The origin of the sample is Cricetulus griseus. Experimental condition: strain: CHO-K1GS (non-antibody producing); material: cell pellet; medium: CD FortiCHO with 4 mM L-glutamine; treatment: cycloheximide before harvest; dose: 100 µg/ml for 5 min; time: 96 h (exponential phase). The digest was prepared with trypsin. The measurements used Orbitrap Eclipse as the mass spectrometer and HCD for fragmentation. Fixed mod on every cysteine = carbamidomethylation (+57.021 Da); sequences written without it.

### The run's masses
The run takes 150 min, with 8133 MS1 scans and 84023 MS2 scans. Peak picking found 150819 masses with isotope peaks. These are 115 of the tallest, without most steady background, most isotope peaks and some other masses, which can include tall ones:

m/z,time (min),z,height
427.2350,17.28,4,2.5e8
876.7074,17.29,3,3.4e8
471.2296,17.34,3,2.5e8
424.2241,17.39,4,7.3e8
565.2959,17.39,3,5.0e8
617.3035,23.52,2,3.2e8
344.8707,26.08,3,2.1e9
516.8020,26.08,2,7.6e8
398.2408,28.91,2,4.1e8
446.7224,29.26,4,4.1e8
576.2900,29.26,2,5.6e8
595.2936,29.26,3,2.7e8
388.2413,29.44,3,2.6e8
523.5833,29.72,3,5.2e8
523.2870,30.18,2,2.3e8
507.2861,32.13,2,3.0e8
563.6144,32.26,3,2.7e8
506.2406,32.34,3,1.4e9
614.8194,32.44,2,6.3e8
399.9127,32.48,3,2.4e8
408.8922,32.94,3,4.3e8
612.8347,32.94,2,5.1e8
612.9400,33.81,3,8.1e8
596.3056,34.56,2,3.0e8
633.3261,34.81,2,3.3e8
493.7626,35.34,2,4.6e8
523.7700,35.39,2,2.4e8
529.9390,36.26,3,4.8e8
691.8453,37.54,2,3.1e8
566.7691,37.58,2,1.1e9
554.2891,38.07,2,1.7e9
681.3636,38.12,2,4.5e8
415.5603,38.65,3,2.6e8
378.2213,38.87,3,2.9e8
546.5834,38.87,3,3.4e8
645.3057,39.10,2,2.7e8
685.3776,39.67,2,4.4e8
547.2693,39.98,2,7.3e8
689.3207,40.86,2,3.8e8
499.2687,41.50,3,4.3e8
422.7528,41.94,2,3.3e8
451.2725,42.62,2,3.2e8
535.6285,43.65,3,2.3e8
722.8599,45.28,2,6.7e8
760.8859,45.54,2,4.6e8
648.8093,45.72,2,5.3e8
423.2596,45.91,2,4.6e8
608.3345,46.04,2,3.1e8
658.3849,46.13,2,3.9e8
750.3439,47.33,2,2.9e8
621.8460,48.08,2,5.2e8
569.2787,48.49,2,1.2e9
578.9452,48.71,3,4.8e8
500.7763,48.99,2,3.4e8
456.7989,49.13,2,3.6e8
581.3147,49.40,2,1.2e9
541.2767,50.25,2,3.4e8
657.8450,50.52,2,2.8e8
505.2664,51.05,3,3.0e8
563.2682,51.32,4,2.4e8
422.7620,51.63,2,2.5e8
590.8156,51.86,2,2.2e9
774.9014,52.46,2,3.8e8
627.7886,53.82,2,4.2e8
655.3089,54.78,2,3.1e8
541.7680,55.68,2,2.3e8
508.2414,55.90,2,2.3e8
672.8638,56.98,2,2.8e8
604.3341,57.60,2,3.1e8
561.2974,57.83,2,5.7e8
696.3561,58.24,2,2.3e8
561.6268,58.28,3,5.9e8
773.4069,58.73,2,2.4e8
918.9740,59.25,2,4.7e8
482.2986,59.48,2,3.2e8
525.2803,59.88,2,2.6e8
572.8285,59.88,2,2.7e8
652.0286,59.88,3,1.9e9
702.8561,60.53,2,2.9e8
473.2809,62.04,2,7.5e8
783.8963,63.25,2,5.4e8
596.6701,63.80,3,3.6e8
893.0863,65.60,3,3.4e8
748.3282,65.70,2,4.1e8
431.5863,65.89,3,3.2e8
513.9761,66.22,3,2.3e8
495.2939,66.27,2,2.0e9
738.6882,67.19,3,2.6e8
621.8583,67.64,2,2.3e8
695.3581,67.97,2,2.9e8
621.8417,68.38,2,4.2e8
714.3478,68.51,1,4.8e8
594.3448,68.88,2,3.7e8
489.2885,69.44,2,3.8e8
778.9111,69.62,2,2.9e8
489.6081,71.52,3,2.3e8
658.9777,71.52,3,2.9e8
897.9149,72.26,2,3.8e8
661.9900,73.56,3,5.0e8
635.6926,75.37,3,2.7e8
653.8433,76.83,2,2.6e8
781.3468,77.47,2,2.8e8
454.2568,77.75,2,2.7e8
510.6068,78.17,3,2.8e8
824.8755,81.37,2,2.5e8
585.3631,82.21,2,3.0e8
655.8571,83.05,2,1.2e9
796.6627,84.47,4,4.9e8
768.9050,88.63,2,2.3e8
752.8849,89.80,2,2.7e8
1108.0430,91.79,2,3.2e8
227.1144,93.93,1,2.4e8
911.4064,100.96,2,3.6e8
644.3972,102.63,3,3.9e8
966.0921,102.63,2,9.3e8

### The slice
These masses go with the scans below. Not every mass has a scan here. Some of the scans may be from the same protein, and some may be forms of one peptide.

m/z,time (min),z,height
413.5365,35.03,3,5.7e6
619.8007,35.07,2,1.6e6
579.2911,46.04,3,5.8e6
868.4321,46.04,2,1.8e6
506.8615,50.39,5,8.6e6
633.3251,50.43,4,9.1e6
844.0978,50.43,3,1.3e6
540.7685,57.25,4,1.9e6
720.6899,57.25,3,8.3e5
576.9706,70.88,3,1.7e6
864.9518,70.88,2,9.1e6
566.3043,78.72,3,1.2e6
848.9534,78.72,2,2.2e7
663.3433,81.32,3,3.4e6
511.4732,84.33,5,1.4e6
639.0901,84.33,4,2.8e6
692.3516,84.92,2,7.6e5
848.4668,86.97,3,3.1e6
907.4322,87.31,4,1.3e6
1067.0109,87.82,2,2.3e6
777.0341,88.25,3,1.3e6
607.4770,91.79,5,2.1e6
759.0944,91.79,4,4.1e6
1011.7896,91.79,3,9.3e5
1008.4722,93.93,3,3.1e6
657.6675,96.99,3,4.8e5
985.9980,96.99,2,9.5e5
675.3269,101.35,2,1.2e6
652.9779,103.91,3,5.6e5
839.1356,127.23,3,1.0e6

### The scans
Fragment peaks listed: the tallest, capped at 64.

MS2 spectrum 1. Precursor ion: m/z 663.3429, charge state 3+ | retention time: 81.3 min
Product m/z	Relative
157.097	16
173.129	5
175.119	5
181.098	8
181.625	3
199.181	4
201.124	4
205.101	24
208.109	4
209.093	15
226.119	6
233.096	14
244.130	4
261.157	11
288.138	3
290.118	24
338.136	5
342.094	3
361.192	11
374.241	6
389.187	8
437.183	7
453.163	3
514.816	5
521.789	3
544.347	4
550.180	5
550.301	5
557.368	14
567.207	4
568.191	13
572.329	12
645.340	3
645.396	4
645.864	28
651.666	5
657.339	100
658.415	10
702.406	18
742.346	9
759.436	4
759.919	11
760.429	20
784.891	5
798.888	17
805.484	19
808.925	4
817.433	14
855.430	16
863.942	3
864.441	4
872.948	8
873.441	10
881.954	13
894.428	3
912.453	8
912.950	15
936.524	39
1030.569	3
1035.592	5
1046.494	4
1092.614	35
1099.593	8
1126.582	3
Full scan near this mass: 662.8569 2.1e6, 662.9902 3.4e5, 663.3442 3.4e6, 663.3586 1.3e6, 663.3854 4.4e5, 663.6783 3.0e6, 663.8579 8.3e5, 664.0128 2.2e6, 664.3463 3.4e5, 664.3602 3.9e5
Peaks accounted for: 261.157 (y2 +NK), 374.241 (y3 +L), 544.347 (y5 +GI), 645.396 (y6 +T), 759.436 (y7 +N), 514.816 (y9 2+ +RL), 572.329 (y10 2+ +D), 645.864 (y11 2+ +F), 702.406 (y12 2+ +L), 759.919 (y13 2+ +D), 817.433 (y14 2+ +D), 881.954 (y15 2+ +E), 226.119 (b2 +QP), 864.441 (b15 2+), 244.130 (y2-NH3), 808.925 (y14-NH3 2+), 872.948 (y15-H2O 2+), 873.441 (y15-NH3 2+), 208.109 (b2-H2O), 209.093 (b2-NH3), 338.136 (b3-NH3), 453.163 (b4-NH3), 567.207 (b5-H2O), 568.191 (b5-NH3), 742.346 (b13-H2O 2+), 798.888 (b14-H2O 2+), 855.430 (b15-H2O 2+), 912.453 (b16-H2O 2+), 912.950 (b16-NH3 2+), 657.339 (parent-H2O 3+)
Possible sequences: {"QPEDDLFDRLNTGILNK": "99%"}
Probably co-isolated: TMGVMFTPLTVK (2+, m/z 662.86): 233.096 (b2), 290.118 (b3), 389.187 (b4), 557.368 (y5), 658.415 (y6), 805.484 (y7), 936.524 (y8), 1035.592 (y9), 1092.614 (y10)

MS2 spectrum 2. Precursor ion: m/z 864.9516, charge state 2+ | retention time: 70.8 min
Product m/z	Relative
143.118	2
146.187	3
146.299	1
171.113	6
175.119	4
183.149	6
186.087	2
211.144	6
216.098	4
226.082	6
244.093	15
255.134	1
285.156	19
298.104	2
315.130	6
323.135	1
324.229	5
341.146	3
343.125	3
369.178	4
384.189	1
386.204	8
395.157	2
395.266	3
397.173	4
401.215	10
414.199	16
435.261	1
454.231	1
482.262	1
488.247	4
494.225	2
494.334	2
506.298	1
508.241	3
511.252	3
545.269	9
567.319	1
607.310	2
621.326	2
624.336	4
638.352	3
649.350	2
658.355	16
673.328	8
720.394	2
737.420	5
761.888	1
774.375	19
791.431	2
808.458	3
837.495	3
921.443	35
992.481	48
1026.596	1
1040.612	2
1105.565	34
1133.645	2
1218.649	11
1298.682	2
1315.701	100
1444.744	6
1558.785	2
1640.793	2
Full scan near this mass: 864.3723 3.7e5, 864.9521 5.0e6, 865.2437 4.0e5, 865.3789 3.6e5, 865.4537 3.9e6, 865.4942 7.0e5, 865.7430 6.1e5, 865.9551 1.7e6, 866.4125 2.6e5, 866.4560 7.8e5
Peaks accounted for: 175.119 (y1 +R), 401.215 (y3 +PE), 488.247 (y4 +S), 545.269 (y5 +G), 673.328 (y6 +Q), 774.375 (y7 +T), 921.443 (y8 +F), 992.481 (y9 +A), 1105.565 (y10 +L), 1218.649 (y11 +I), 1315.701 (y12 +P), 658.355 (y12 2+), 1444.744 (y13 +E), 1558.785 (y14 +N), 171.113 (b2 +VA), 285.156 (b3 +N), 414.199 (b4 +E), 511.252 (b5 +P), 624.336 (b6 +I), 737.420 (b7 +L), 808.458 (b8 +A), 384.189 (y3-NH3), 1298.682 (y12-NH3), 649.350 (y12-H2O 2+), 397.173 (b4-NH3), 494.225 (b5-NH3), 607.310 (b6-NH3), 720.394 (b7-NH3), 791.431 (b8-NH3), 143.118 (a2), 386.204 (a4), 183.149 (int PI-CO), 186.087 (int AN), 211.144 (int PI), 216.098 (int NE-CO), 226.082 (int NE-H2O), 244.093 (int NE), 315.130 (int ANE), 323.135 (int NEP-H2O), 324.229 (int PIL), 341.146 (int NEP), 395.266 (int PILA), 454.231 (int NEPI)
Possible sequences: {"VANEPILAFTQGSPER": "99%"}

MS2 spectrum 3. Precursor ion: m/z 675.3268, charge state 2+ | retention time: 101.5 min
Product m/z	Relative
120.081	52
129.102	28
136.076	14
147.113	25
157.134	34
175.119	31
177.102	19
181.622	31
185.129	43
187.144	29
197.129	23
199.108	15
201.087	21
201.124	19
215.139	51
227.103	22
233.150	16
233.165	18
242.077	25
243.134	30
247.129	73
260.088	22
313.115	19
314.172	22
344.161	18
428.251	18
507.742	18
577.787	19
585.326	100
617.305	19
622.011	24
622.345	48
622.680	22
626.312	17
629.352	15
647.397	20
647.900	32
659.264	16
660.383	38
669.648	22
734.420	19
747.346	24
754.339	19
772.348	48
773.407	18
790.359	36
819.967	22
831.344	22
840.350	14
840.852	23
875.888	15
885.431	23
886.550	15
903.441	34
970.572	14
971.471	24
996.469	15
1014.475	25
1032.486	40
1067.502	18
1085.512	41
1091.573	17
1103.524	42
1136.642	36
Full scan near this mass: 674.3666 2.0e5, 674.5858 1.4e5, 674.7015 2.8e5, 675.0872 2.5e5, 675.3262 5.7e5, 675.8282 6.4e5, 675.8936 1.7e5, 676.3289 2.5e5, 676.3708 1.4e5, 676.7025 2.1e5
Peaks accounted for: 247.129 (y2 +LD), 260.088 (b3 +DGS), 790.359 (b9), 903.441 (b10 +L), 1032.486 (b11 +E), 1103.524 (b12 +A), 242.077 (b3-H2O), 313.115 (b4-H2O), 659.264 (b8-H2O), 772.348 (b9-H2O), 885.431 (b10-H2O), 1014.475 (b11-H2O), 1085.512 (b12-H2O), 314.172 (int LEA)
Possible sequences: {"DGSASGTTLLEALD": "90%"}

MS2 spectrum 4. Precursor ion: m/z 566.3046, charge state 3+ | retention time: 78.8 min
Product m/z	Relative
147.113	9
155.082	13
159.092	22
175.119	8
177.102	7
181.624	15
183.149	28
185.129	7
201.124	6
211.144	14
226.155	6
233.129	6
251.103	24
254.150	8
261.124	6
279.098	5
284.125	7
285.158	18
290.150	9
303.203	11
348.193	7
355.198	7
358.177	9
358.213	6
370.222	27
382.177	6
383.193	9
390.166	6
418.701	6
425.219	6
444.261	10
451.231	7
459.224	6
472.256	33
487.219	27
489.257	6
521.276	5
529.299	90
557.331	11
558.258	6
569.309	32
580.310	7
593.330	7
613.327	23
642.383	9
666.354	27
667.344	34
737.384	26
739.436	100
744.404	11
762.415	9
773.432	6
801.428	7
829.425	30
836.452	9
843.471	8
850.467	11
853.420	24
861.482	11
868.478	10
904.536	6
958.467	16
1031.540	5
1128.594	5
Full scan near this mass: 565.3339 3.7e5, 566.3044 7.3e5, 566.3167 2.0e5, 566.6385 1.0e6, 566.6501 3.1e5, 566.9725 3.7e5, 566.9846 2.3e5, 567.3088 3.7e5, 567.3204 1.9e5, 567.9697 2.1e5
Peaks accounted for: 147.113 (y1 +K), 303.203 (y3 +GV), 529.299 (y5 +PE), 642.383 (y6 +L), 739.436 (y7 +P), 370.222 (y7 2+), 868.478 (y8 +E), 1031.540 (y9 +Y), 1128.594 (y10 +P), 613.327 (y11 2+ +P), 155.082 (b2 +GP), 254.150 (b3 +V), 472.256 (b5 +FA), 569.309 (b6 +P), 829.425 (b8 +PY), 958.467 (b9 +E), 850.467 (y8-H2O), 226.155 (a3), 444.261 (a5), 801.428 (a8), 183.149 (int PL-CO), 211.144 (int PL), 233.129 (int PY-CO), 261.124 (int PY), 284.125 (int PEG), 358.177 (int PPY), 383.193 (int PEGV), 390.166 (int PYE), 487.219 (int PPYE), 593.330 (int PLPEGV)
Possible sequences: {"GPVFAPPYEPLPEGVK": "99%"}

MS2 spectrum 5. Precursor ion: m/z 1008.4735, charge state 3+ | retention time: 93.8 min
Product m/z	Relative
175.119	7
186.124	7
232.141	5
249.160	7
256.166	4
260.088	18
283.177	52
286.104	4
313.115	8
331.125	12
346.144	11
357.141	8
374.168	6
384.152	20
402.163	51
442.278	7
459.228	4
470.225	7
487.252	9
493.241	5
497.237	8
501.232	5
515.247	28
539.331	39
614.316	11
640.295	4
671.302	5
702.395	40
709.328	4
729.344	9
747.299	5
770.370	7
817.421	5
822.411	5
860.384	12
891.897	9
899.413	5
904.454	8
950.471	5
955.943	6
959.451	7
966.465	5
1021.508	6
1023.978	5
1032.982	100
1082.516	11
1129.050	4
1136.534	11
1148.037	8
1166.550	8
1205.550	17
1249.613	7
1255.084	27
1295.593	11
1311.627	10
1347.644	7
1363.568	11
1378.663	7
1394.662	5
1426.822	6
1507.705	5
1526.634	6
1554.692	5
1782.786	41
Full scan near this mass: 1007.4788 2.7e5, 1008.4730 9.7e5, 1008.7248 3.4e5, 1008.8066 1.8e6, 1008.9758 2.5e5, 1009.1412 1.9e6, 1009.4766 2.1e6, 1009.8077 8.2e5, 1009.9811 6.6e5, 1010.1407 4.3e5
Peaks accounted for: 175.119 (y1 +R), 232.141 (y2 +G), 442.278 (y4 +PL), 539.331 (y5 +P), 702.395 (y6 +Y), 817.421 (y7 +D), 904.454 (y8 +S), 1166.550 (y10 +S[+27.9949]F), 1295.593 (y11 +E), 1394.662 (y12 +V), 1554.692 (y13 +C), 1782.786 (y15 +PM), 891.897 (y15 2+), 955.943 (y16 2+ +K), 1032.982 (y18 2+ +PG), 1082.516 (y19 2+ +V), 1148.037 (y20 2+ +M), 1205.550 (y21 2+ +D), 1255.084 (y22 2+ +V), 1311.627 (y23 2+ +I), 260.088 (b3 +SGD), 331.125 (b4 +A), 402.163 (b5 +A), 515.247 (b6 +I), 614.316 (b7 +V), 729.344 (b8 +D), 860.384 (b9 +M), 959.451 (b10 +V), 1023.978 (y18-H2O 2+), 313.115 (b4-H2O), 384.152 (b5-H2O), 497.237 (b6-H2O), 374.168 (a5), 487.252 (a6), 186.124 (int GK), 256.166 (int AAI), 283.177 (int PGK), 346.144 (int VDM), 459.228 (int IVDM), 671.302 (int PGKPMC)
Possible sequences: {"SGDAAIVDMVPGKPMCVES[+27.9949]FSDYPPLGR": "85%", "none of these": "15%"}

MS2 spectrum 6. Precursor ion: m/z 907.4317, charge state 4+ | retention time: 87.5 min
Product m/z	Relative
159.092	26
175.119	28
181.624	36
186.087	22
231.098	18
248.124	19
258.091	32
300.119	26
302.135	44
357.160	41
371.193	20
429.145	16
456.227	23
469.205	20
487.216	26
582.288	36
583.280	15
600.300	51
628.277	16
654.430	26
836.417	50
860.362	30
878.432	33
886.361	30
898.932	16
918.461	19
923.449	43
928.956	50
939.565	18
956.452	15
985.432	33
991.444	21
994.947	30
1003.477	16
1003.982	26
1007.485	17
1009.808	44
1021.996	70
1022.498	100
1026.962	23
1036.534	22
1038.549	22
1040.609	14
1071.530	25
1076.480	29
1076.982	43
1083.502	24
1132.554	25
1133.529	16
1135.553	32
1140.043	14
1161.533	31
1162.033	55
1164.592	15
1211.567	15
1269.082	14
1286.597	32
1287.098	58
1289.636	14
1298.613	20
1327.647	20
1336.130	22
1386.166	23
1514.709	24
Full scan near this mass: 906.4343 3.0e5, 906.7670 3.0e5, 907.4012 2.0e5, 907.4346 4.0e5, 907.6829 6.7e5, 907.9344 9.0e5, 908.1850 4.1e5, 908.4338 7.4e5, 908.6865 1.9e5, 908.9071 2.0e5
Peaks accounted for: 836.417 (y7), 923.449 (y8 +S), 1036.534 (y9 +L), 1164.592 (y10 +Q), 1327.647 (y11 +Y), 878.432 (y15 2+), 928.956 (y16 2+ +T), 1021.996 (y17 2+ +W), 1071.530 (y18 2+ +V), 1286.597 (y22 2+), 1336.130 (y23 2+ +V), 1009.808 (y26 3+ +PCV), 186.087 (b2 +GQ), 487.216 (b5 +TEA), 600.300 (b6 +I), 956.452 (b9 +PCV), 469.205 (b5-H2O), 582.288 (b6-H2O), 302.135 (int TEA), 357.160 (int PCV), 371.193 (int VVGD), 456.227 (int PCVV), 628.277 (int PCVVGD), 159.092 (W immonium), 1022.498 (y17 2+ isotope), 1287.098 (y22 2+ isotope)
Possible sequences: {"GQTEAIPCVVGDEEVWTSNVQYQLSPFNHGHK": "90%"}

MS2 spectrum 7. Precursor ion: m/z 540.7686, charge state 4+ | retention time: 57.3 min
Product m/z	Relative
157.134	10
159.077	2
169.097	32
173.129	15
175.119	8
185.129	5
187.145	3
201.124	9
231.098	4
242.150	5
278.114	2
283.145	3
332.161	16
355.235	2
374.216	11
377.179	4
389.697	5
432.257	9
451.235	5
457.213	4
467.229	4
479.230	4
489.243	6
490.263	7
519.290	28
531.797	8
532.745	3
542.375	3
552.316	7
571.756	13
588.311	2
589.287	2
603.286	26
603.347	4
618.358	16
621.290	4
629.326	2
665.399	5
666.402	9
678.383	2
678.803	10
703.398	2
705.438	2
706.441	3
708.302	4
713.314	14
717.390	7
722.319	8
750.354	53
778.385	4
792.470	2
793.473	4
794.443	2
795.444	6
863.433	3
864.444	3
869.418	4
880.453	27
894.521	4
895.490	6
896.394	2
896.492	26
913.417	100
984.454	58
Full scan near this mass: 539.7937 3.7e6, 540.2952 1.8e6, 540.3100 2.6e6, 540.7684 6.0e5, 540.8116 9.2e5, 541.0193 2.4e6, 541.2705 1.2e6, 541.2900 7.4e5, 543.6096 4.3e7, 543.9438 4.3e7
Peaks accounted for: 175.119 (y1 +R), 432.257 (y4 +GTV), 519.290 (y5 +S), 618.358 (y6 +V), 571.756 (b10 2+), 621.290 (b11 2+ +V), 678.803 (b12 2+ +D), 722.319 (b13 2+ +S), 713.314 (b13-H2O 2+)
Possible sequences: {"NFHFVHSSADVDSVVSGTVR": "90%"}

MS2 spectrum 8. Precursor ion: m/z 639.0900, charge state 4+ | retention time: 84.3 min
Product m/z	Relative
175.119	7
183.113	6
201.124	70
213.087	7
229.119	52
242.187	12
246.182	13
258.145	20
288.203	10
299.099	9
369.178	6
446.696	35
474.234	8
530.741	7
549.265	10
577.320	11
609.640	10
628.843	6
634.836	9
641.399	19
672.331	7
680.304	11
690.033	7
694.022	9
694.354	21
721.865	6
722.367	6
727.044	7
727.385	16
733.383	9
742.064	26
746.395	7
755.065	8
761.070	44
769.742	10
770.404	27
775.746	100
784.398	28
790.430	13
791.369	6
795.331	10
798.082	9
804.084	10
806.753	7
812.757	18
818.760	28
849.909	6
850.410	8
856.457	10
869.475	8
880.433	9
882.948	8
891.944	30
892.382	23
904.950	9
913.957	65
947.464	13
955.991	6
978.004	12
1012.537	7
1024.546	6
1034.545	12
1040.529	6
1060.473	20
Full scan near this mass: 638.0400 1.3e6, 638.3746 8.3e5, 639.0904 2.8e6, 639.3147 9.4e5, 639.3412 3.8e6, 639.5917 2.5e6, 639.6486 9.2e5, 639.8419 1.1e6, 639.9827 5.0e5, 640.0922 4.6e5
Peaks accounted for: none
Possible sequences: no peptide assigned

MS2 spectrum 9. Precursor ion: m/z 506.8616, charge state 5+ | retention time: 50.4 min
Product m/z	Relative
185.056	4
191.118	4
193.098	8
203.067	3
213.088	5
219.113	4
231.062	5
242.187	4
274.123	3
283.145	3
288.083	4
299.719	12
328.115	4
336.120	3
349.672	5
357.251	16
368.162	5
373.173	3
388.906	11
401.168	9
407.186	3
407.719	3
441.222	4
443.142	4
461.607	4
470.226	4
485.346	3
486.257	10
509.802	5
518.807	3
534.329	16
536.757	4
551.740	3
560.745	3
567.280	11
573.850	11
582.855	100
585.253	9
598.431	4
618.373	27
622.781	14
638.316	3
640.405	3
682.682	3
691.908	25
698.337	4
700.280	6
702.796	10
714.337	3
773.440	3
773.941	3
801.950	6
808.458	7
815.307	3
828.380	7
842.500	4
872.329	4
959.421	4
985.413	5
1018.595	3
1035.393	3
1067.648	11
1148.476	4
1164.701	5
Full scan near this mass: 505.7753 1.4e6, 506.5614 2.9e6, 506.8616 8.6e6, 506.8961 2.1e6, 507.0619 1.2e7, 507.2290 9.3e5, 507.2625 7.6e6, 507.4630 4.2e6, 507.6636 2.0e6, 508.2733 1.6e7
Peaks accounted for: 357.251 (y3 +PLK), 485.346 (y4 +K), 598.431 (y5 +I), 299.719 (y5 2+), 842.500 (y7 +ED), 1067.648 (y9 +PK), 534.329 (y9 2+), 1164.701 (y10 +P), 582.855 (y10 2+), 388.906 (y10 3+), 618.373 (y11 2+ +A), 691.908 (y12 2+ +F), 461.607 (y12 3+), 773.440 (y13 2+ +Y), 801.950 (y14 2+ +G), 242.187 (b2 +IK), 486.257 (b4 +DE), 698.337 (b6 +PD), 349.672 (b6 2+), 407.186 (b7 2+ +D), 985.413 (b9 +DG), 1148.476 (b10 +Y), 573.850 (y10-H2O 2+), 191.118 (int FA-CO), 203.067 (int DD-CO), 213.088 (int PD), 219.113 (int FA), 231.062 (int DD), 288.083 (int DDG), 328.115 (int PDD), 336.120 (int DGY), 368.162 (int GYF), 373.173 (int KDE), 443.142 (int PDDD), 470.226 (int KDEP), 567.280 (int PPKED), 773.941 (y13 2+ isotope)
Possible sequences: {"IKDEPDDDGYFAPPKEDIKPLK": "99%"}

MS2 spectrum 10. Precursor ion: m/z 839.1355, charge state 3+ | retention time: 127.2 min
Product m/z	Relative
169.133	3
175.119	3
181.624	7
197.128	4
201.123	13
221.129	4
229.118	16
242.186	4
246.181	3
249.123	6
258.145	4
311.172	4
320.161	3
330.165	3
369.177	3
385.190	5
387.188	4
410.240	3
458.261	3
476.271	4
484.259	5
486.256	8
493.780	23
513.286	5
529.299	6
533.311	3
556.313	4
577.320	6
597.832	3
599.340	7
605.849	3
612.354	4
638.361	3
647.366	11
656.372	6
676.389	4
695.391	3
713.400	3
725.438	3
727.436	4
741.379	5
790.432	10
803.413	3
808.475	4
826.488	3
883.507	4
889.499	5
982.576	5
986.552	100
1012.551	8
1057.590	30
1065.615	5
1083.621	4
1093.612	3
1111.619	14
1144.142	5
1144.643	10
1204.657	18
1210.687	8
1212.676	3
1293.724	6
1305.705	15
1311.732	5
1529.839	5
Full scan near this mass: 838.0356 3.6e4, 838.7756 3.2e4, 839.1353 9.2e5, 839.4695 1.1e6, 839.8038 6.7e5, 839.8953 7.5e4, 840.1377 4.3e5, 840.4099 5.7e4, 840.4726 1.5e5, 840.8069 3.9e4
Peaks accounted for: 246.181 (y2 +VK), 476.271 (y4 +TE), 577.320 (y5 +T), 676.389 (y6 +V), 790.432 (y7 +N), 889.499 (y8 +V), 986.552 (y9 +P), 493.780 (y9 2+), 1057.590 (y10 +A), 529.299 (y10 2+), 1204.657 (y11 +F), 1305.705 (y12 +T), 1093.612 (y21 2+), 1144.142 (y22 2+ +T), 229.118 (b2 +VE), 330.165 (b3 +T), 387.188 (b4 +G), 486.256 (b5 +V), 599.340 (b6 +L), 727.436 (b7 +K), 1012.551 (b10 +PGM), 1111.619 (b11 +V), 556.313 (b11 2+), 1210.687 (b12 +V), 605.849 (b12 2+), 1311.732 (b13 +T), 656.372 (b13 2+), 1529.839 (b15 +FA), 458.261 (y4-H2O), 369.177 (b4-H2O), 1293.724 (b13-H2O), 647.366 (b13-H2O 2+), 201.123 (a2), 1083.621 (a11), 169.133 (int PV-CO), 197.128 (int PV), 221.129 (int TF-CO), 242.186 (int LK), 249.123 (int TF), 258.145 (int TGV), 311.172 (int PVN), 320.161 (int TFA), 385.190 (int PGMV), 410.240 (int PVNV), 484.259 (int PGMVV), 1144.643 (y22 2+ isotope)
Possible sequences: {"VETGVLKPGMVVTFAPVNVTTEVK": "99%"}

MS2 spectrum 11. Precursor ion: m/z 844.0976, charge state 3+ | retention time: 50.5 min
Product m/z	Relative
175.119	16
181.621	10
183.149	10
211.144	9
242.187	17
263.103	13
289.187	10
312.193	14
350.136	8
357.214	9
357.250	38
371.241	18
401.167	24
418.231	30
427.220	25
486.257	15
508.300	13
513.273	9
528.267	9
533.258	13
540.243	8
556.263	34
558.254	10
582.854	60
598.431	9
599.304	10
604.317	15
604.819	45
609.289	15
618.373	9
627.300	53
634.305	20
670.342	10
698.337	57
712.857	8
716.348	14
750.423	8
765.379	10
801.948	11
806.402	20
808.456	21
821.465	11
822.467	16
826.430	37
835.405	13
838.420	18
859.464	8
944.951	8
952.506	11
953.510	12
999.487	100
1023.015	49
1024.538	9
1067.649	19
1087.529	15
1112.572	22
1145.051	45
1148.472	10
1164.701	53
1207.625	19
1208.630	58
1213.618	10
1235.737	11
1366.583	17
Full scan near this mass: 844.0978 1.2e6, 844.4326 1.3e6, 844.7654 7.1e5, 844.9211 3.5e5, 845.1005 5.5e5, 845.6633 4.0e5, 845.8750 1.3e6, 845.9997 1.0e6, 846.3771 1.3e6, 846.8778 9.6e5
Same neutral mass as scan 9, at another charge and at about the same time. Recurring here: that scan's b10, y3, y5, y9, y10, y10 2+, y11 2+ and y14 2+.
Peaks accounted for: 357.250 (y3 +PLK), 598.431 (y5 +IK), 1067.649 (y9), 1164.701 (y10 +P), 582.854 (y10 2+), 1235.737 (y11 +A), 618.373 (y11 2+), 801.948 (y14 2+ +GYF), 859.464 (y15 2+ +D), 1023.015 (y18 2+ +PDD), 1145.051 (y20 2+ +DE), 806.402 (y21 3+ +K), 242.187 (b2 +IK), 357.214 (b3 +D), 486.257 (b4 +E), 698.337 (b6 +PD), 1148.472 (b10), 1366.583 (b12 +FA), 1087.529 (b19 2+), 670.342 (a6), 838.420 (parent-NH3 3+)
Possible sequences: {"IKDEPDDDGYFAPPKEDIKPLK": "99%"}

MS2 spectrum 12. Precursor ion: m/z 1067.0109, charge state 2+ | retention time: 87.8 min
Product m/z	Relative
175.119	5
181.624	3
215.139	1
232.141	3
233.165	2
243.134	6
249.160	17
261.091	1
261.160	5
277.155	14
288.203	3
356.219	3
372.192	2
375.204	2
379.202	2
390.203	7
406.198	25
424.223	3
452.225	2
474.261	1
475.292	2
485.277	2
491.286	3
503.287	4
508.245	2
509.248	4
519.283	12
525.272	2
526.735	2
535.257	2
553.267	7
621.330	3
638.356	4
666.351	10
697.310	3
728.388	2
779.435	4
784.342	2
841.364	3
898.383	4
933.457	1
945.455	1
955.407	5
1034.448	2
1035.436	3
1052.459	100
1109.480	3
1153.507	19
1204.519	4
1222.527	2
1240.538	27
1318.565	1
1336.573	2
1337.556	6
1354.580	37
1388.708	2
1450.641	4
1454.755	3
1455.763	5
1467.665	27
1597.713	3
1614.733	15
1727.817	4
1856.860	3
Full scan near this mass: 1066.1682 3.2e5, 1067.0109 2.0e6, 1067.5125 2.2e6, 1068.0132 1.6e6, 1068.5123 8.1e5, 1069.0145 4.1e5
Peaks accounted for: 175.119 (y1 +R), 232.141 (y2 +G), 452.225 (y4 +GY), 509.248 (y5 +G), 697.310 (y7 +GM), 784.342 (y8 +S), 841.364 (y9 +G), 898.383 (y10 +G), 955.407 (y11 +G), 1052.459 (y12 +P), 526.735 (y12 2+), 1153.507 (y13 +T), 1240.538 (y14 +S), 1354.580 (y15 +N), 1467.665 (y16 +L), 1614.733 (y17 +F), 1727.817 (y18 +L), 1856.860 (y19 +E), 277.155 (b2 +YI), 406.198 (b3 +E), 519.283 (b4 +L), 666.351 (b5 +F), 779.435 (b6 +L), 1034.448 (y12-H2O), 1035.436 (y12-NH3), 1222.527 (y14-H2O), 1336.573 (y15-H2O), 1337.556 (y15-NH3), 1450.641 (y16-NH3), 1597.713 (y17-NH3), 249.160 (a2), 491.286 (a4), 638.356 (a5), 215.139 (int IE-CO), 233.165 (int LF-CO), 243.134 (int IE), 261.160 (int LF), 356.219 (int IEL), 372.192 (int ELF-H2O), 375.204 (int FLN), 390.203 (int ELF), 503.287 (int IELF)
Possible sequences: {"YIELFLNSTPGGGSGMGGYGR": "99%"}

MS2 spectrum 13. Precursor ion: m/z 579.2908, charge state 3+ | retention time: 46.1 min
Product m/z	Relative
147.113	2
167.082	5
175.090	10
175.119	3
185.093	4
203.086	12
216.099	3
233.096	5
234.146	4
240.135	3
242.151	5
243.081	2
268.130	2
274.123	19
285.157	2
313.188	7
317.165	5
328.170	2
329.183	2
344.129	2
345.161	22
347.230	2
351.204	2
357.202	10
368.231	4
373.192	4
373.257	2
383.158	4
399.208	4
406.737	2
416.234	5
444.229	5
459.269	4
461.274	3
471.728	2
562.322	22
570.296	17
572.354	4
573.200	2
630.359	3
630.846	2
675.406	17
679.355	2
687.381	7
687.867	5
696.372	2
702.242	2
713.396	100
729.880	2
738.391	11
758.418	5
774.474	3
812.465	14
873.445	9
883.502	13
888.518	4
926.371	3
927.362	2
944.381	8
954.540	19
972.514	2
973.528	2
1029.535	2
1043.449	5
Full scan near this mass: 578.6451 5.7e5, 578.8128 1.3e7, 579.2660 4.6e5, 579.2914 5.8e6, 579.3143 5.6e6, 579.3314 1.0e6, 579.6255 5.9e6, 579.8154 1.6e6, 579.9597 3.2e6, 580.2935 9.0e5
Peaks accounted for: 147.113 (y1 +K), 234.146 (y2 +S), 347.230 (y3 +L), 461.274 (y4 +N), 562.322 (y5 +T), 675.406 (y6 +I), 774.474 (y7 +V), 888.518 (y8 +N), 630.846 (y11 2+ +DEK), 687.867 (y12 2+ +N), 738.391 (y13 2+ +T), 679.355 (y12-NH3 2+), 729.880 (y13-NH3 2+), 243.081 (b2-H2O), 344.129 (b3-H2O), 573.200 (b5-H2O), 702.242 (b6-H2O), 944.381 (b8-H2O), 1043.449 (b9-H2O), 233.096 (a2), 329.183 (int ITN)
Possible sequences: {"EMTNDEKNVITNLSK": "99%"}
Probably co-isolated: AMAAVPQDVVR (2+, m/z 578.81): 175.119 (y1), 203.086 (b2), 274.123 (b3), 345.161 (b4), 373.257 (y3), 444.229 (b5), 713.396 (y6), 812.465 (y7), 883.502 (y8), 954.540 (y9)

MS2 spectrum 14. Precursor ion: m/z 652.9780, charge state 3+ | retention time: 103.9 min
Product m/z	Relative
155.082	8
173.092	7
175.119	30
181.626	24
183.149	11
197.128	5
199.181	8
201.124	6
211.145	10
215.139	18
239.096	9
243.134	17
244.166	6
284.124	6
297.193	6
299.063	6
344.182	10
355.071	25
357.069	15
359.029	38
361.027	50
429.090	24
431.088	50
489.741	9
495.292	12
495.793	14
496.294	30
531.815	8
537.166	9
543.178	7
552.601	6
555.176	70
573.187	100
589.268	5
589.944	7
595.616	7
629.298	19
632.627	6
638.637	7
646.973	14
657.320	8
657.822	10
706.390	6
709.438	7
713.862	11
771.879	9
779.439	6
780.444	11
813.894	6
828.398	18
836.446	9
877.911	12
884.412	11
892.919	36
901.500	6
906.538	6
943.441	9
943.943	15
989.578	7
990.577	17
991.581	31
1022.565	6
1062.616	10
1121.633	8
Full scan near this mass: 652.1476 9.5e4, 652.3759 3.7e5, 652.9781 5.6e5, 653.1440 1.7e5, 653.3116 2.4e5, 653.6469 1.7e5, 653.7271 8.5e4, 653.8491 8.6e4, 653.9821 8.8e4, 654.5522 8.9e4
Peaks accounted for: none
Possible sequences: no reliable match

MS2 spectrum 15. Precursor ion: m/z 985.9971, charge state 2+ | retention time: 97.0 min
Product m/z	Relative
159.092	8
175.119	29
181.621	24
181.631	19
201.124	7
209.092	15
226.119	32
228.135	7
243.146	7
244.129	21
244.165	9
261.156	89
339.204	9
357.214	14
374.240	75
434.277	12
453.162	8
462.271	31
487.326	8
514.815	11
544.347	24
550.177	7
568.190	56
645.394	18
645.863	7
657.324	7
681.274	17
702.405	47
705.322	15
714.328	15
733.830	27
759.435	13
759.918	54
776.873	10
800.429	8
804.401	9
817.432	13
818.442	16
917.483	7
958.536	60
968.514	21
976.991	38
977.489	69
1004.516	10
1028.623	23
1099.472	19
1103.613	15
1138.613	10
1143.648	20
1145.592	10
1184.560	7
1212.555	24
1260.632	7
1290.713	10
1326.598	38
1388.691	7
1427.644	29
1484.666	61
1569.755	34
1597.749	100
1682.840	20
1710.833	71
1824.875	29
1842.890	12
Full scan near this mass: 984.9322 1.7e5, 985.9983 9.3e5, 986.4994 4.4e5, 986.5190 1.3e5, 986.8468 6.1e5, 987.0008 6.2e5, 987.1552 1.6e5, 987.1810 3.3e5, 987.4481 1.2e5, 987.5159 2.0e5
Compared with scan 1, the neutral mass is about 17.03 Da lighter. Shared peaks include scan 1's y5, y6, y7, y9 2+, y11 2+, y12 2+, y13 2+ and y14 2+. Moved by the same mass: that scan's b2 to 209.092.
Peaks accounted for: 261.156 (y2 +NK), 374.240 (y3 +L), 487.326 (y4 +I), 544.347 (y5 +G), 645.394 (y6 +T), 759.435 (y7 +N), 1028.623 (y9 +RL), 514.815 (y9 2+), 1143.648 (y10 +D), 1290.713 (y11 +F), 645.863 (y11 2+), 702.405 (y12 2+ +L), 759.918 (y13 2+ +D), 817.432 (y14 2+ +D), 209.092 (b2 +[-17.0265]-QP), 453.162 (b4 +ED), 568.190 (b5 +D), 681.274 (b6 +L), 1099.472 (b9 +FDR), 1212.555 (b10 +L), 1326.598 (b11 +N), 1427.644 (b12 +T), 714.328 (b12 2+), 1484.666 (b13 +G), 1597.749 (b14 +I), 1710.833 (b15 +L), 1824.875 (b16 +N), 243.146 (y2-H2O), 244.129 (y2-NH3), 357.214 (y3-NH3), 550.177 (b5-H2O), 705.322 (b12-H2O 2+), 733.830 (b13-H2O 2+), 1184.560 (a10), 1569.755 (a14), 1682.840 (a15), 976.991 (parent-H2O 2+), 977.489 (parent-NH3 2+), 228.135 (int LN)
Possible sequences: {"[-17.0265]-QPEDDLFDRLNTGILNK": "99%"}

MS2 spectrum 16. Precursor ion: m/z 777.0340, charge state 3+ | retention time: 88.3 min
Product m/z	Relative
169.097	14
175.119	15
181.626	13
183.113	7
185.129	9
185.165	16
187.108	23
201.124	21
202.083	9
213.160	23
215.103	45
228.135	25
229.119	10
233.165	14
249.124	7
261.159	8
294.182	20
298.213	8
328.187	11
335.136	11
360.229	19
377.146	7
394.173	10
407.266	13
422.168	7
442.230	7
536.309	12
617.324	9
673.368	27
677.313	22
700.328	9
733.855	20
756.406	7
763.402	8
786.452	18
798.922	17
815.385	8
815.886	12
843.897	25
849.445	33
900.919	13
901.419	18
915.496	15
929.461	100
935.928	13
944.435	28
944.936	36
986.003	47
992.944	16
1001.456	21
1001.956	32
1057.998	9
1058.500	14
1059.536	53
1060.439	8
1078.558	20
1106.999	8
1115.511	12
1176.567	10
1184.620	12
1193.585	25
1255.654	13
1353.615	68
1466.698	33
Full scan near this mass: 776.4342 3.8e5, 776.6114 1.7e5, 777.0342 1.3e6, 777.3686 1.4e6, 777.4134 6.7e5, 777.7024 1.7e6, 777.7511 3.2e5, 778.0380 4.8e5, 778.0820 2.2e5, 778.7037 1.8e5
Peaks accounted for: 294.182 (y2 +FK), 407.266 (y3 +L), 536.309 (y4 +E), 673.368 (y5 +H), 786.452 (y6 +L), 915.496 (y7 +E), 1078.558 (y8 +Y), 1193.585 (y9 +D), 1353.615 (y10 +C), 677.313 (y10 2+), 1466.698 (y11 +I), 733.855 (y11 2+), 815.385 (y12 2+ +Y), 843.897 (y13 2+ +G), 900.919 (y14 2+ +N), 944.435 (y15 2+ +S), 1001.456 (y16 2+ +N), 1057.998 (y17 2+ +L), 1115.511 (y18 2+ +D), 215.103 (b2 +VD), 328.187 (b3 +L), 442.230 (b4 +N), 700.328 (b7 +SNG), 1176.567 (y9-NH3), 935.928 (y15-NH3 2+), 992.944 (y16-NH3 2+), 1106.999 (y18-NH3 2+), 187.108 (a2), 201.124 (int DL-CO), 202.083 (int NS), 228.135 (int LN), 229.119 (int DL), 233.165 (int LF-CO), 261.159 (int LF), 335.136 (int NGY), 422.168 (int SNGY), 815.886 (y12 2+ isotope), 901.419 (y14 2+ isotope), 944.936 (y15 2+ isotope), 1001.956 (y16 2+ isotope), 1058.500 (y17 2+ isotope)
Possible sequences: {"VDLNSNGYICDYELHELFK": "99%"}

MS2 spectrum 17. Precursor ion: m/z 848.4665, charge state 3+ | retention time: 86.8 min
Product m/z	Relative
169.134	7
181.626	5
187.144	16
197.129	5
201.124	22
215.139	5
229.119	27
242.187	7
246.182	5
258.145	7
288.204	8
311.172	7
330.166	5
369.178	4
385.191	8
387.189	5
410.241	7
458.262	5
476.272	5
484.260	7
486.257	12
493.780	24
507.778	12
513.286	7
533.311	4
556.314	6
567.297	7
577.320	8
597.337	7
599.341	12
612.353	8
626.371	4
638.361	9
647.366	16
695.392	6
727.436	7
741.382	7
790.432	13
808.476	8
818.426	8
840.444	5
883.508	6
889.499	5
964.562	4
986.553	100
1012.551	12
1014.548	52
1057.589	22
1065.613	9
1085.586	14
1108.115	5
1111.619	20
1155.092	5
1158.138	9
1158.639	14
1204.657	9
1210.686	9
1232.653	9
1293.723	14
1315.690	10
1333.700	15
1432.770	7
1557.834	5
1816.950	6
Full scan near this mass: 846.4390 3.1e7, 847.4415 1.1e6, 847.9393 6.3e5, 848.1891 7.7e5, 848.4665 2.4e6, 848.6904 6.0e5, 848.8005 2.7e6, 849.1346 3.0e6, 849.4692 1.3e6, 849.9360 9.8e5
Against scan 10, this peptide measures about 27.99 Da heavier. Recurring here: scan 10's y4, y5, y7, y8, y9, y9 2+, y10 and y11. Moved by the same mass, divided by the ion's charge: scan 10's b15 to 1557.834, y12 to 1333.700, y22 2+ to 1158.138.
Peaks accounted for: 246.182 (y2 +VK), 476.272 (y4 +TE), 577.320 (y5 +T), 790.432 (y7 +NV), 889.499 (y8 +V), 986.553 (y9 +P), 493.780 (y9 2+), 1057.589 (y10 +A), 1204.657 (y11 +F), 1333.700 (y12 +T[+27.9949]), 1432.770 (y13 +V), 1816.950 (y17), 1158.138 (y22 2+), 229.119 (b2 +VE), 330.166 (b3 +T), 387.189 (b4 +G), 486.257 (b5 +V), 599.341 (b6 +L), 727.436 (b7 +K), 1012.551 (b10 +PGM), 1111.619 (b11 +V), 556.314 (b11 2+), 1210.686 (b12 +V), 1557.834 (b15 +T[+27.9949]FA), 458.262 (y4-H2O), 1315.690 (y12-H2O), 369.178 (b4-H2O), 597.337 (b12-NH3 2+), 201.124 (a2), 169.134 (int PV-CO), 197.129 (int PV), 242.187 (int LK), 258.145 (int TGV), 311.172 (int PVN), 385.191 (int PGMV), 410.241 (int PVNV), 484.260 (int PGMVV), 1158.639 (y22 2+ isotope)
Possible sequences: {"VETGVLKPGMVVT[+27.9949]FAPVNVTTEVK": "60%", "none of these": "40%"}

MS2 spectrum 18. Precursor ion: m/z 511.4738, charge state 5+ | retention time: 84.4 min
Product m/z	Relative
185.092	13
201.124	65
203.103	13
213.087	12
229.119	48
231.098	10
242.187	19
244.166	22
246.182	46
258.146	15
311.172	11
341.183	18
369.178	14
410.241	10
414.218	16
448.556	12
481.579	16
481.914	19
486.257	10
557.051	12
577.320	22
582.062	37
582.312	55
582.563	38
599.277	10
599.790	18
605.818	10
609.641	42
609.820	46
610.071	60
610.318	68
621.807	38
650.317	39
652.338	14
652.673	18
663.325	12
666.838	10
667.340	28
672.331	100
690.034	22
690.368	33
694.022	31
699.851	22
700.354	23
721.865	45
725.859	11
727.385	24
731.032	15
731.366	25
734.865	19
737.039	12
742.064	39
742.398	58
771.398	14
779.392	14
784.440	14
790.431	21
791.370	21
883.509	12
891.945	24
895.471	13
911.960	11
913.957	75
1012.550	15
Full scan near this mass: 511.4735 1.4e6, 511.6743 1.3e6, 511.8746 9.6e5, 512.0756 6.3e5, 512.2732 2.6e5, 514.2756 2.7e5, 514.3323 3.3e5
Peaks accounted for: none
Possible sequences: no peptide assigned

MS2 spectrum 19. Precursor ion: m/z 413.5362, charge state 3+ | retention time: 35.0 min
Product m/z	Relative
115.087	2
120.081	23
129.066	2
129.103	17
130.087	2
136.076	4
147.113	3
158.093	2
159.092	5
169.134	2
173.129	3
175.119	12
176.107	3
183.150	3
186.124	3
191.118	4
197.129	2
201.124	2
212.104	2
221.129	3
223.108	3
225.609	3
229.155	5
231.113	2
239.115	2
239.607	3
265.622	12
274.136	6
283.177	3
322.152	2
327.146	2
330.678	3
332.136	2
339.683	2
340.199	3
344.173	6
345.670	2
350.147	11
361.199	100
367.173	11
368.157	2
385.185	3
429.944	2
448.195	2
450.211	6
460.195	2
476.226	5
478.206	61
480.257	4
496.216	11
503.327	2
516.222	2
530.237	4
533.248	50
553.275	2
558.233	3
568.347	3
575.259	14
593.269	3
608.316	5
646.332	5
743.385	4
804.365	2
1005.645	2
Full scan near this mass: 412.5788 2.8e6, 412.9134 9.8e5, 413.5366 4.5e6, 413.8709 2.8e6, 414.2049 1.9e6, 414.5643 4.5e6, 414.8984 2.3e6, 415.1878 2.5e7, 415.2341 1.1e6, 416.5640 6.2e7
Peaks accounted for: 175.119 (y1 +R), 361.199 (y2 +W), 476.226 (y3 +D), 533.248 (y4 +G), 646.332 (y5 +L), 743.385 (y6 +P), 368.157 (b3 +ETH), 496.216 (b4 +Q), 593.269 (b5 +P), 158.093 (y1-NH3), 344.173 (y2-NH3), 516.222 (y4-NH3), 350.147 (b3-H2O), 478.206 (b4-H2O), 239.607 (b4-H2O 2+), 575.259 (b5-H2O), 239.115 (int TH), 367.173 (int THQ), 159.092 (W immonium)
Possible sequences: {"ETHQPLGDWR": "99%"}

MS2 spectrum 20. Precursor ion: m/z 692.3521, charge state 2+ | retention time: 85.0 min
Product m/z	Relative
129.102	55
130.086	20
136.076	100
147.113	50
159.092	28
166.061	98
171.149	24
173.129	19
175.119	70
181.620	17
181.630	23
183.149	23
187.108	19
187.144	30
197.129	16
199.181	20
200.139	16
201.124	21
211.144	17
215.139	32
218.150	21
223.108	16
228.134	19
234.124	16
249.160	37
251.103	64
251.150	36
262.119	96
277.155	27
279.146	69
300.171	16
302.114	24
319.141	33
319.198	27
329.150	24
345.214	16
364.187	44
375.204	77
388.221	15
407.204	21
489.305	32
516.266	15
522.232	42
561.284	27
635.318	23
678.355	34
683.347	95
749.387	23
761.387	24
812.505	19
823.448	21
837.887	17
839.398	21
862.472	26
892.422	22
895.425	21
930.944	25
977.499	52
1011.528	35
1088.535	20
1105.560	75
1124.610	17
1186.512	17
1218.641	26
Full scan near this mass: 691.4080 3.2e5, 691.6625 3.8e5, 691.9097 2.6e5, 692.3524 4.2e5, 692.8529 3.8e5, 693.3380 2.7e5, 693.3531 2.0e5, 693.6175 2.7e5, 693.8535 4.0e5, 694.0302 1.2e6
Peaks accounted for: 147.113 (y1 +K), 218.150 (y2 +A), 319.198 (y3 +T), 489.305 (y5 +GL), 749.387 (y7 +ME), 862.472 (y8 +L), 977.499 (y9 +D), 1105.560 (y10 +Q), 1218.641 (y11 +L), 166.061 (b1 +[+27.9949]-H), 279.146 (b2 +L), 407.204 (b3 +Q), 522.232 (b4 +D), 635.318 (b5 +L), 129.102 (y1-H2O), 130.086 (y1-NH3), 200.139 (y2-H2O), 201.124 (y2-NH3), 1088.535 (y10-NH3), 251.150 (a2), 683.347 (parent-H2O 2+), 187.144 (int LT-CO), 197.129 (int LT-H2O), 215.139 (int LT)
Possible sequences: {"[+27.9949]-HLQDLMEGLTAK": "90%"}

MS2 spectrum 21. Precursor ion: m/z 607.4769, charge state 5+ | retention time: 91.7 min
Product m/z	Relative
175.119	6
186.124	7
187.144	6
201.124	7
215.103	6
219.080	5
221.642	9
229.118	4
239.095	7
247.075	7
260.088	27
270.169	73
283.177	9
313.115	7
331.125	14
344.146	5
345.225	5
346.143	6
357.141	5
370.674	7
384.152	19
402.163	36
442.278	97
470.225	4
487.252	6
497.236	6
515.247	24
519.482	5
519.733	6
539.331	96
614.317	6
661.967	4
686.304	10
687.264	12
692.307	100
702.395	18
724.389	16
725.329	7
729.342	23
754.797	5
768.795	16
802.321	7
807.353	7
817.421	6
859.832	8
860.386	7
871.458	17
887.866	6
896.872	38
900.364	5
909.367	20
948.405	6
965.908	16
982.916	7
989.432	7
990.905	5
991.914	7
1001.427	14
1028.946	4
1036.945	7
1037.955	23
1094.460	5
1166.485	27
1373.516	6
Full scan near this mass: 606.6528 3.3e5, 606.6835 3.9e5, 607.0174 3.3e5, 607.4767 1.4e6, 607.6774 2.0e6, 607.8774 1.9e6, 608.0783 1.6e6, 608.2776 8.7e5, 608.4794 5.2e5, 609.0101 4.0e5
Against scan 5, this peptide measures about 9.95 Da heavier. Shared peaks include that scan's b7, b8, b9, y1, y4, y5, y6 and y7. Moved by the same mass, divided by the ion's charge: that scan's y15 2+ to 896.872, y18 2+ to 1037.955.
Peaks accounted for: 175.119 (y1 +R), 345.225 (y3 +LG), 442.278 (y4 +P), 221.642 (y4 2+), 539.331 (y5 +P), 270.169 (y5 2+), 702.395 (y6 +Y), 817.421 (y7 +D), 896.872 (y15 2+), 989.432 (y17 2+ +GK), 1037.955 (y18 2+ +P), 692.307 (y18 3+), 725.329 (y19 3+ +V), 807.353 (y21 3+ +DM), 260.088 (b3 +SGD), 331.125 (b4 +A), 402.163 (b5 +A), 515.247 (b6 +I), 614.317 (b7 +V), 729.342 (b8 +D), 860.386 (b9 +M), 948.405 (b18 2+), 991.914 (b19 2+ +S), 1166.485 (b22 2+ +FSD), 887.866 (y15-H2O 2+), 1028.946 (y18-H2O 2+), 313.115 (b4-H2O), 384.152 (b5-H2O), 497.236 (b6-H2O), 982.916 (b19-H2O 2+), 487.252 (a6), 186.124 (int GK), 215.103 (int VD), 219.080 (int DM-CO), 247.075 (int DM), 283.177 (int PGK), 346.143 (int VDM)
Possible sequences: {"SGDAAIVDMVPGKPMCVESFSDYPPLGR with a calcium ion in place of two protons (+37.947 Da) (unlocalised)": "90%"}

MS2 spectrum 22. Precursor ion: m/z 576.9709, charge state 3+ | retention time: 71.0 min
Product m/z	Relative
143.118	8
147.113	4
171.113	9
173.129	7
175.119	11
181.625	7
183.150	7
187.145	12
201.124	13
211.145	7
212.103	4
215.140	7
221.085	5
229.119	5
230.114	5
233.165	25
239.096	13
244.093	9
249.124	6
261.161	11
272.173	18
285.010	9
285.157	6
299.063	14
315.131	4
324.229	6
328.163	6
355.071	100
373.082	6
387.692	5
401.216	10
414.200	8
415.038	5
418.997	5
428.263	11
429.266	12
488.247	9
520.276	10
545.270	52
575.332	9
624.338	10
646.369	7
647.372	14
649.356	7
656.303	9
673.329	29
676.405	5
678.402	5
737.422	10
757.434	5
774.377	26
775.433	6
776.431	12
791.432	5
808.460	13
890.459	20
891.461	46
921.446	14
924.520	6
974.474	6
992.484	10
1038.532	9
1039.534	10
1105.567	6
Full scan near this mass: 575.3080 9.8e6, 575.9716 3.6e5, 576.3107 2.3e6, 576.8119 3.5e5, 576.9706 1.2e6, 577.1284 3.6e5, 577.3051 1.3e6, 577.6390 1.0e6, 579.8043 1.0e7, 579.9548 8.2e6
The same neutral mass as scan 2, at another charge and at about the same time. The peaks in common include that scan's y3, y4, y5, y6, y7, y8, y9 and y10.
Peaks accounted for: 175.119 (y1 +R), 401.216 (y3 +PE), 488.247 (y4 +S), 545.270 (y5 +G), 673.329 (y6 +Q), 774.377 (y7 +T), 387.692 (y7 2+), 921.446 (y8 +F), 992.484 (y9 +A), 1105.567 (y10 +L), 171.113 (b2 +VA), 285.157 (b3 +N), 414.200 (b4 +E), 624.338 (b6 +PI), 737.422 (b7 +L), 808.460 (b8 +A), 656.303 (y6-NH3), 328.163 (y6-H2O 2+), 974.474 (y9-H2O), 649.356 (y12-H2O 2+), 791.432 (b8-NH3), 143.118 (a2), 315.131 (int ANE), 324.229 (int PIL)
Possible sequences: {"VANEPILAFTQGSPER": "99%"}

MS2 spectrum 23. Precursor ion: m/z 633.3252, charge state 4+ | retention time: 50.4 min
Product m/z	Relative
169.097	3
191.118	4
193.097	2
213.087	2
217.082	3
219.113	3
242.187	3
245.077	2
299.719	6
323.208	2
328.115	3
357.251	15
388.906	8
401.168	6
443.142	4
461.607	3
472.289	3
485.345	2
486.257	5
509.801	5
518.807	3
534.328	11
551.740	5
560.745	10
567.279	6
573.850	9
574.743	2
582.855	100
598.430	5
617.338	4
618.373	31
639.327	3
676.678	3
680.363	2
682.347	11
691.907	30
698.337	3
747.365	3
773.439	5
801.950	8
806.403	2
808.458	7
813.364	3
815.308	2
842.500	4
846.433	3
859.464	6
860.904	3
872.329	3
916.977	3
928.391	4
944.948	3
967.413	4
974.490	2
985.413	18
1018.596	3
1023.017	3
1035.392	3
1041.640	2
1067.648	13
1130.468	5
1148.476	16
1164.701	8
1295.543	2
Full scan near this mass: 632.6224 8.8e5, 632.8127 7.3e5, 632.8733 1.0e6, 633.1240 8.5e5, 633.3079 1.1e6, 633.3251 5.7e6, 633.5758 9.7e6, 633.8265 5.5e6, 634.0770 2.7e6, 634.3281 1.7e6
The same neutral mass as scan 9, at another charge and at about the same time. Shared peaks include scan 9's y10, y10 2+, y10 3+, y11 2+, y12 2+, y12 3+, y13 2+ and y14 2+.
Peaks accounted for: 357.251 (y3 +PLK), 485.345 (y4 +K), 598.430 (y5 +I), 299.719 (y5 2+), 842.500 (y7 +ED), 1067.648 (y9 +PK), 534.328 (y9 2+), 1164.701 (y10 +P), 582.855 (y10 2+), 388.906 (y10 3+), 618.373 (y11 2+ +A), 691.907 (y12 2+ +F), 461.607 (y12 3+), 773.439 (y13 2+ +Y), 801.950 (y14 2+ +G), 859.464 (y15 2+ +D), 916.977 (y16 2+ +D), 974.490 (y17 2+ +D), 1023.017 (y18 2+ +P), 682.347 (y18 3+), 806.403 (y21 3+ +KDE), 242.187 (b2 +IK), 486.257 (b4 +DE), 698.337 (b6 +PD), 813.364 (b7 +D), 928.391 (b8 +D), 985.413 (b9 +G), 1148.476 (b10 +Y), 574.743 (b10 2+), 1295.543 (b11 +F), 573.850 (y10-H2O 2+), 1130.468 (b10-H2O), 169.097 (int AP), 191.118 (int FA-CO), 213.087 (int PD), 217.082 (int DE-CO), 219.113 (int FA), 245.077 (int DE), 323.208 (int PPK), 328.115 (int PDD), 443.142 (int PDDD), 567.279 (int PPKED), 680.363 (int PPKEDI)
Possible sequences: {"IKDEPDDDGYFAPPKEDIKPLK": "99%"}

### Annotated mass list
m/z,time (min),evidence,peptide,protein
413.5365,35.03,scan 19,ETHQPLGDWR,Multifunctional fusion protein (A0A8C2MZM0)
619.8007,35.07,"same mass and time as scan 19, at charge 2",ETHQPLGDWR,Multifunctional fusion protein (A0A8C2MZM0)
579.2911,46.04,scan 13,EMTNDEKNVITNLSK,TOP1
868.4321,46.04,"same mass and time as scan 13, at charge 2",EMTNDEKNVITNLSK,TOP1
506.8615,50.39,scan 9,IKDEPDDDGYFAPPKEDIKPLK,TOP1
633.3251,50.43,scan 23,IKDEPDDDGYFAPPKEDIKPLK,TOP1
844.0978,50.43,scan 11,IKDEPDDDGYFAPPKEDIKPLK,TOP1
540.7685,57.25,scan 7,NFHFVHSSADVDSVVSGTVR,Multifunctional fusion protein (A0A8C2MZM0)
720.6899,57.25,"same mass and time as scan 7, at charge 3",NFHFVHSSADVDSVVSGTVR,Multifunctional fusion protein (A0A8C2MZM0)
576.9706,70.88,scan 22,VANEPILAFTQGSPER,Multifunctional fusion protein (A0A8C2MZM0)
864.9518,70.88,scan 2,VANEPILAFTQGSPER,Multifunctional fusion protein (A0A8C2MZM0)
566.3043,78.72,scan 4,GPVFAPPYEPLPEGVK,TOP1
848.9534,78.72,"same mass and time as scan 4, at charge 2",GPVFAPPYEPLPEGVK,TOP1
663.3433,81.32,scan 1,QPEDDLFDRLNTGILNK,TOP1
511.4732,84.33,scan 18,unknown,-
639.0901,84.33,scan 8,unknown,-
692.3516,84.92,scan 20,[+27.9949]-HLQDLMEGLTAK,TOP1
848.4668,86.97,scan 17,VETGVLKPGMVVT[+27.9949]FAPVNVTTEVK (uncertain),"EEF1A1, if the peptide is right"
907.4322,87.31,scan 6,GQTEAIPCVVGDEEVWTSNVQYQLSPFNHGHK,Multifunctional fusion protein (A0A8C2MZM0)
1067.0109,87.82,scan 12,YIELFLNSTPGGGSGMGGYGR,Hnrnph3
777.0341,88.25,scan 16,VDLNSNGYICDYELHELFK,PLS3
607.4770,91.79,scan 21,SGDAAIVDMVPGKPMCVESFSDYPPLGR with a calcium ion in place of two protons (+37.947 Da); the site is not settled,EEF1A1
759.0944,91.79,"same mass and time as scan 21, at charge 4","SGDAAIVDMVPGKPMCVESFSDYPPLGR, carrying a calcium ion in place of two protons (+37.947 Da) at an undetermined site",EEF1A1
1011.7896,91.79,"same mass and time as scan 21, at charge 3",SGDAAIVDMVPGKPMCVESFSDYPPLGR with a calcium ion in place of two protons (+37.947 Da); the site is not settled,EEF1A1
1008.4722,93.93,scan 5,SGDAAIVDMVPGKPMCVES[+27.9949]FSDYPPLGR,EEF1A1
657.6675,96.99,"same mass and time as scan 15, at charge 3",[-17.0265]-QPEDDLFDRLNTGILNK,TOP1
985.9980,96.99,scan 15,[-17.0265]-QPEDDLFDRLNTGILNK,TOP1
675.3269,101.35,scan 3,DGSASGTTLLEALD,EEF1A1
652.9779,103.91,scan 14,unknown,-
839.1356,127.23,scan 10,VETGVLKPGMVVTFAPVNVTTEVK,EEF1A1

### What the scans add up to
- Scans 1, 4, 9, 11, 13, 15, 20 and 23: 5 peptides of DNA topoisomerase 1 (TOP1, Q07050). These scans cover residues 118-139, 226-241, 287-301 and 561-589 of its 767 residues.
- Scans 2, 6, 7, 19 and 22: 4 peptides of Multifunctional fusion protein (A0A8C2MZM0). These scans cover residues 31-46, 58-89, 318-337 and 548-557 of its 562 residues.
- Scans 3, 5, 10 and 21: 3 peptides of Elongation factor 1-alpha 1 (EEF1A1, P62629). These scans cover residues 220-233, 267-290 and 396-423 of its 462 residues. Scan 17 may belong here too.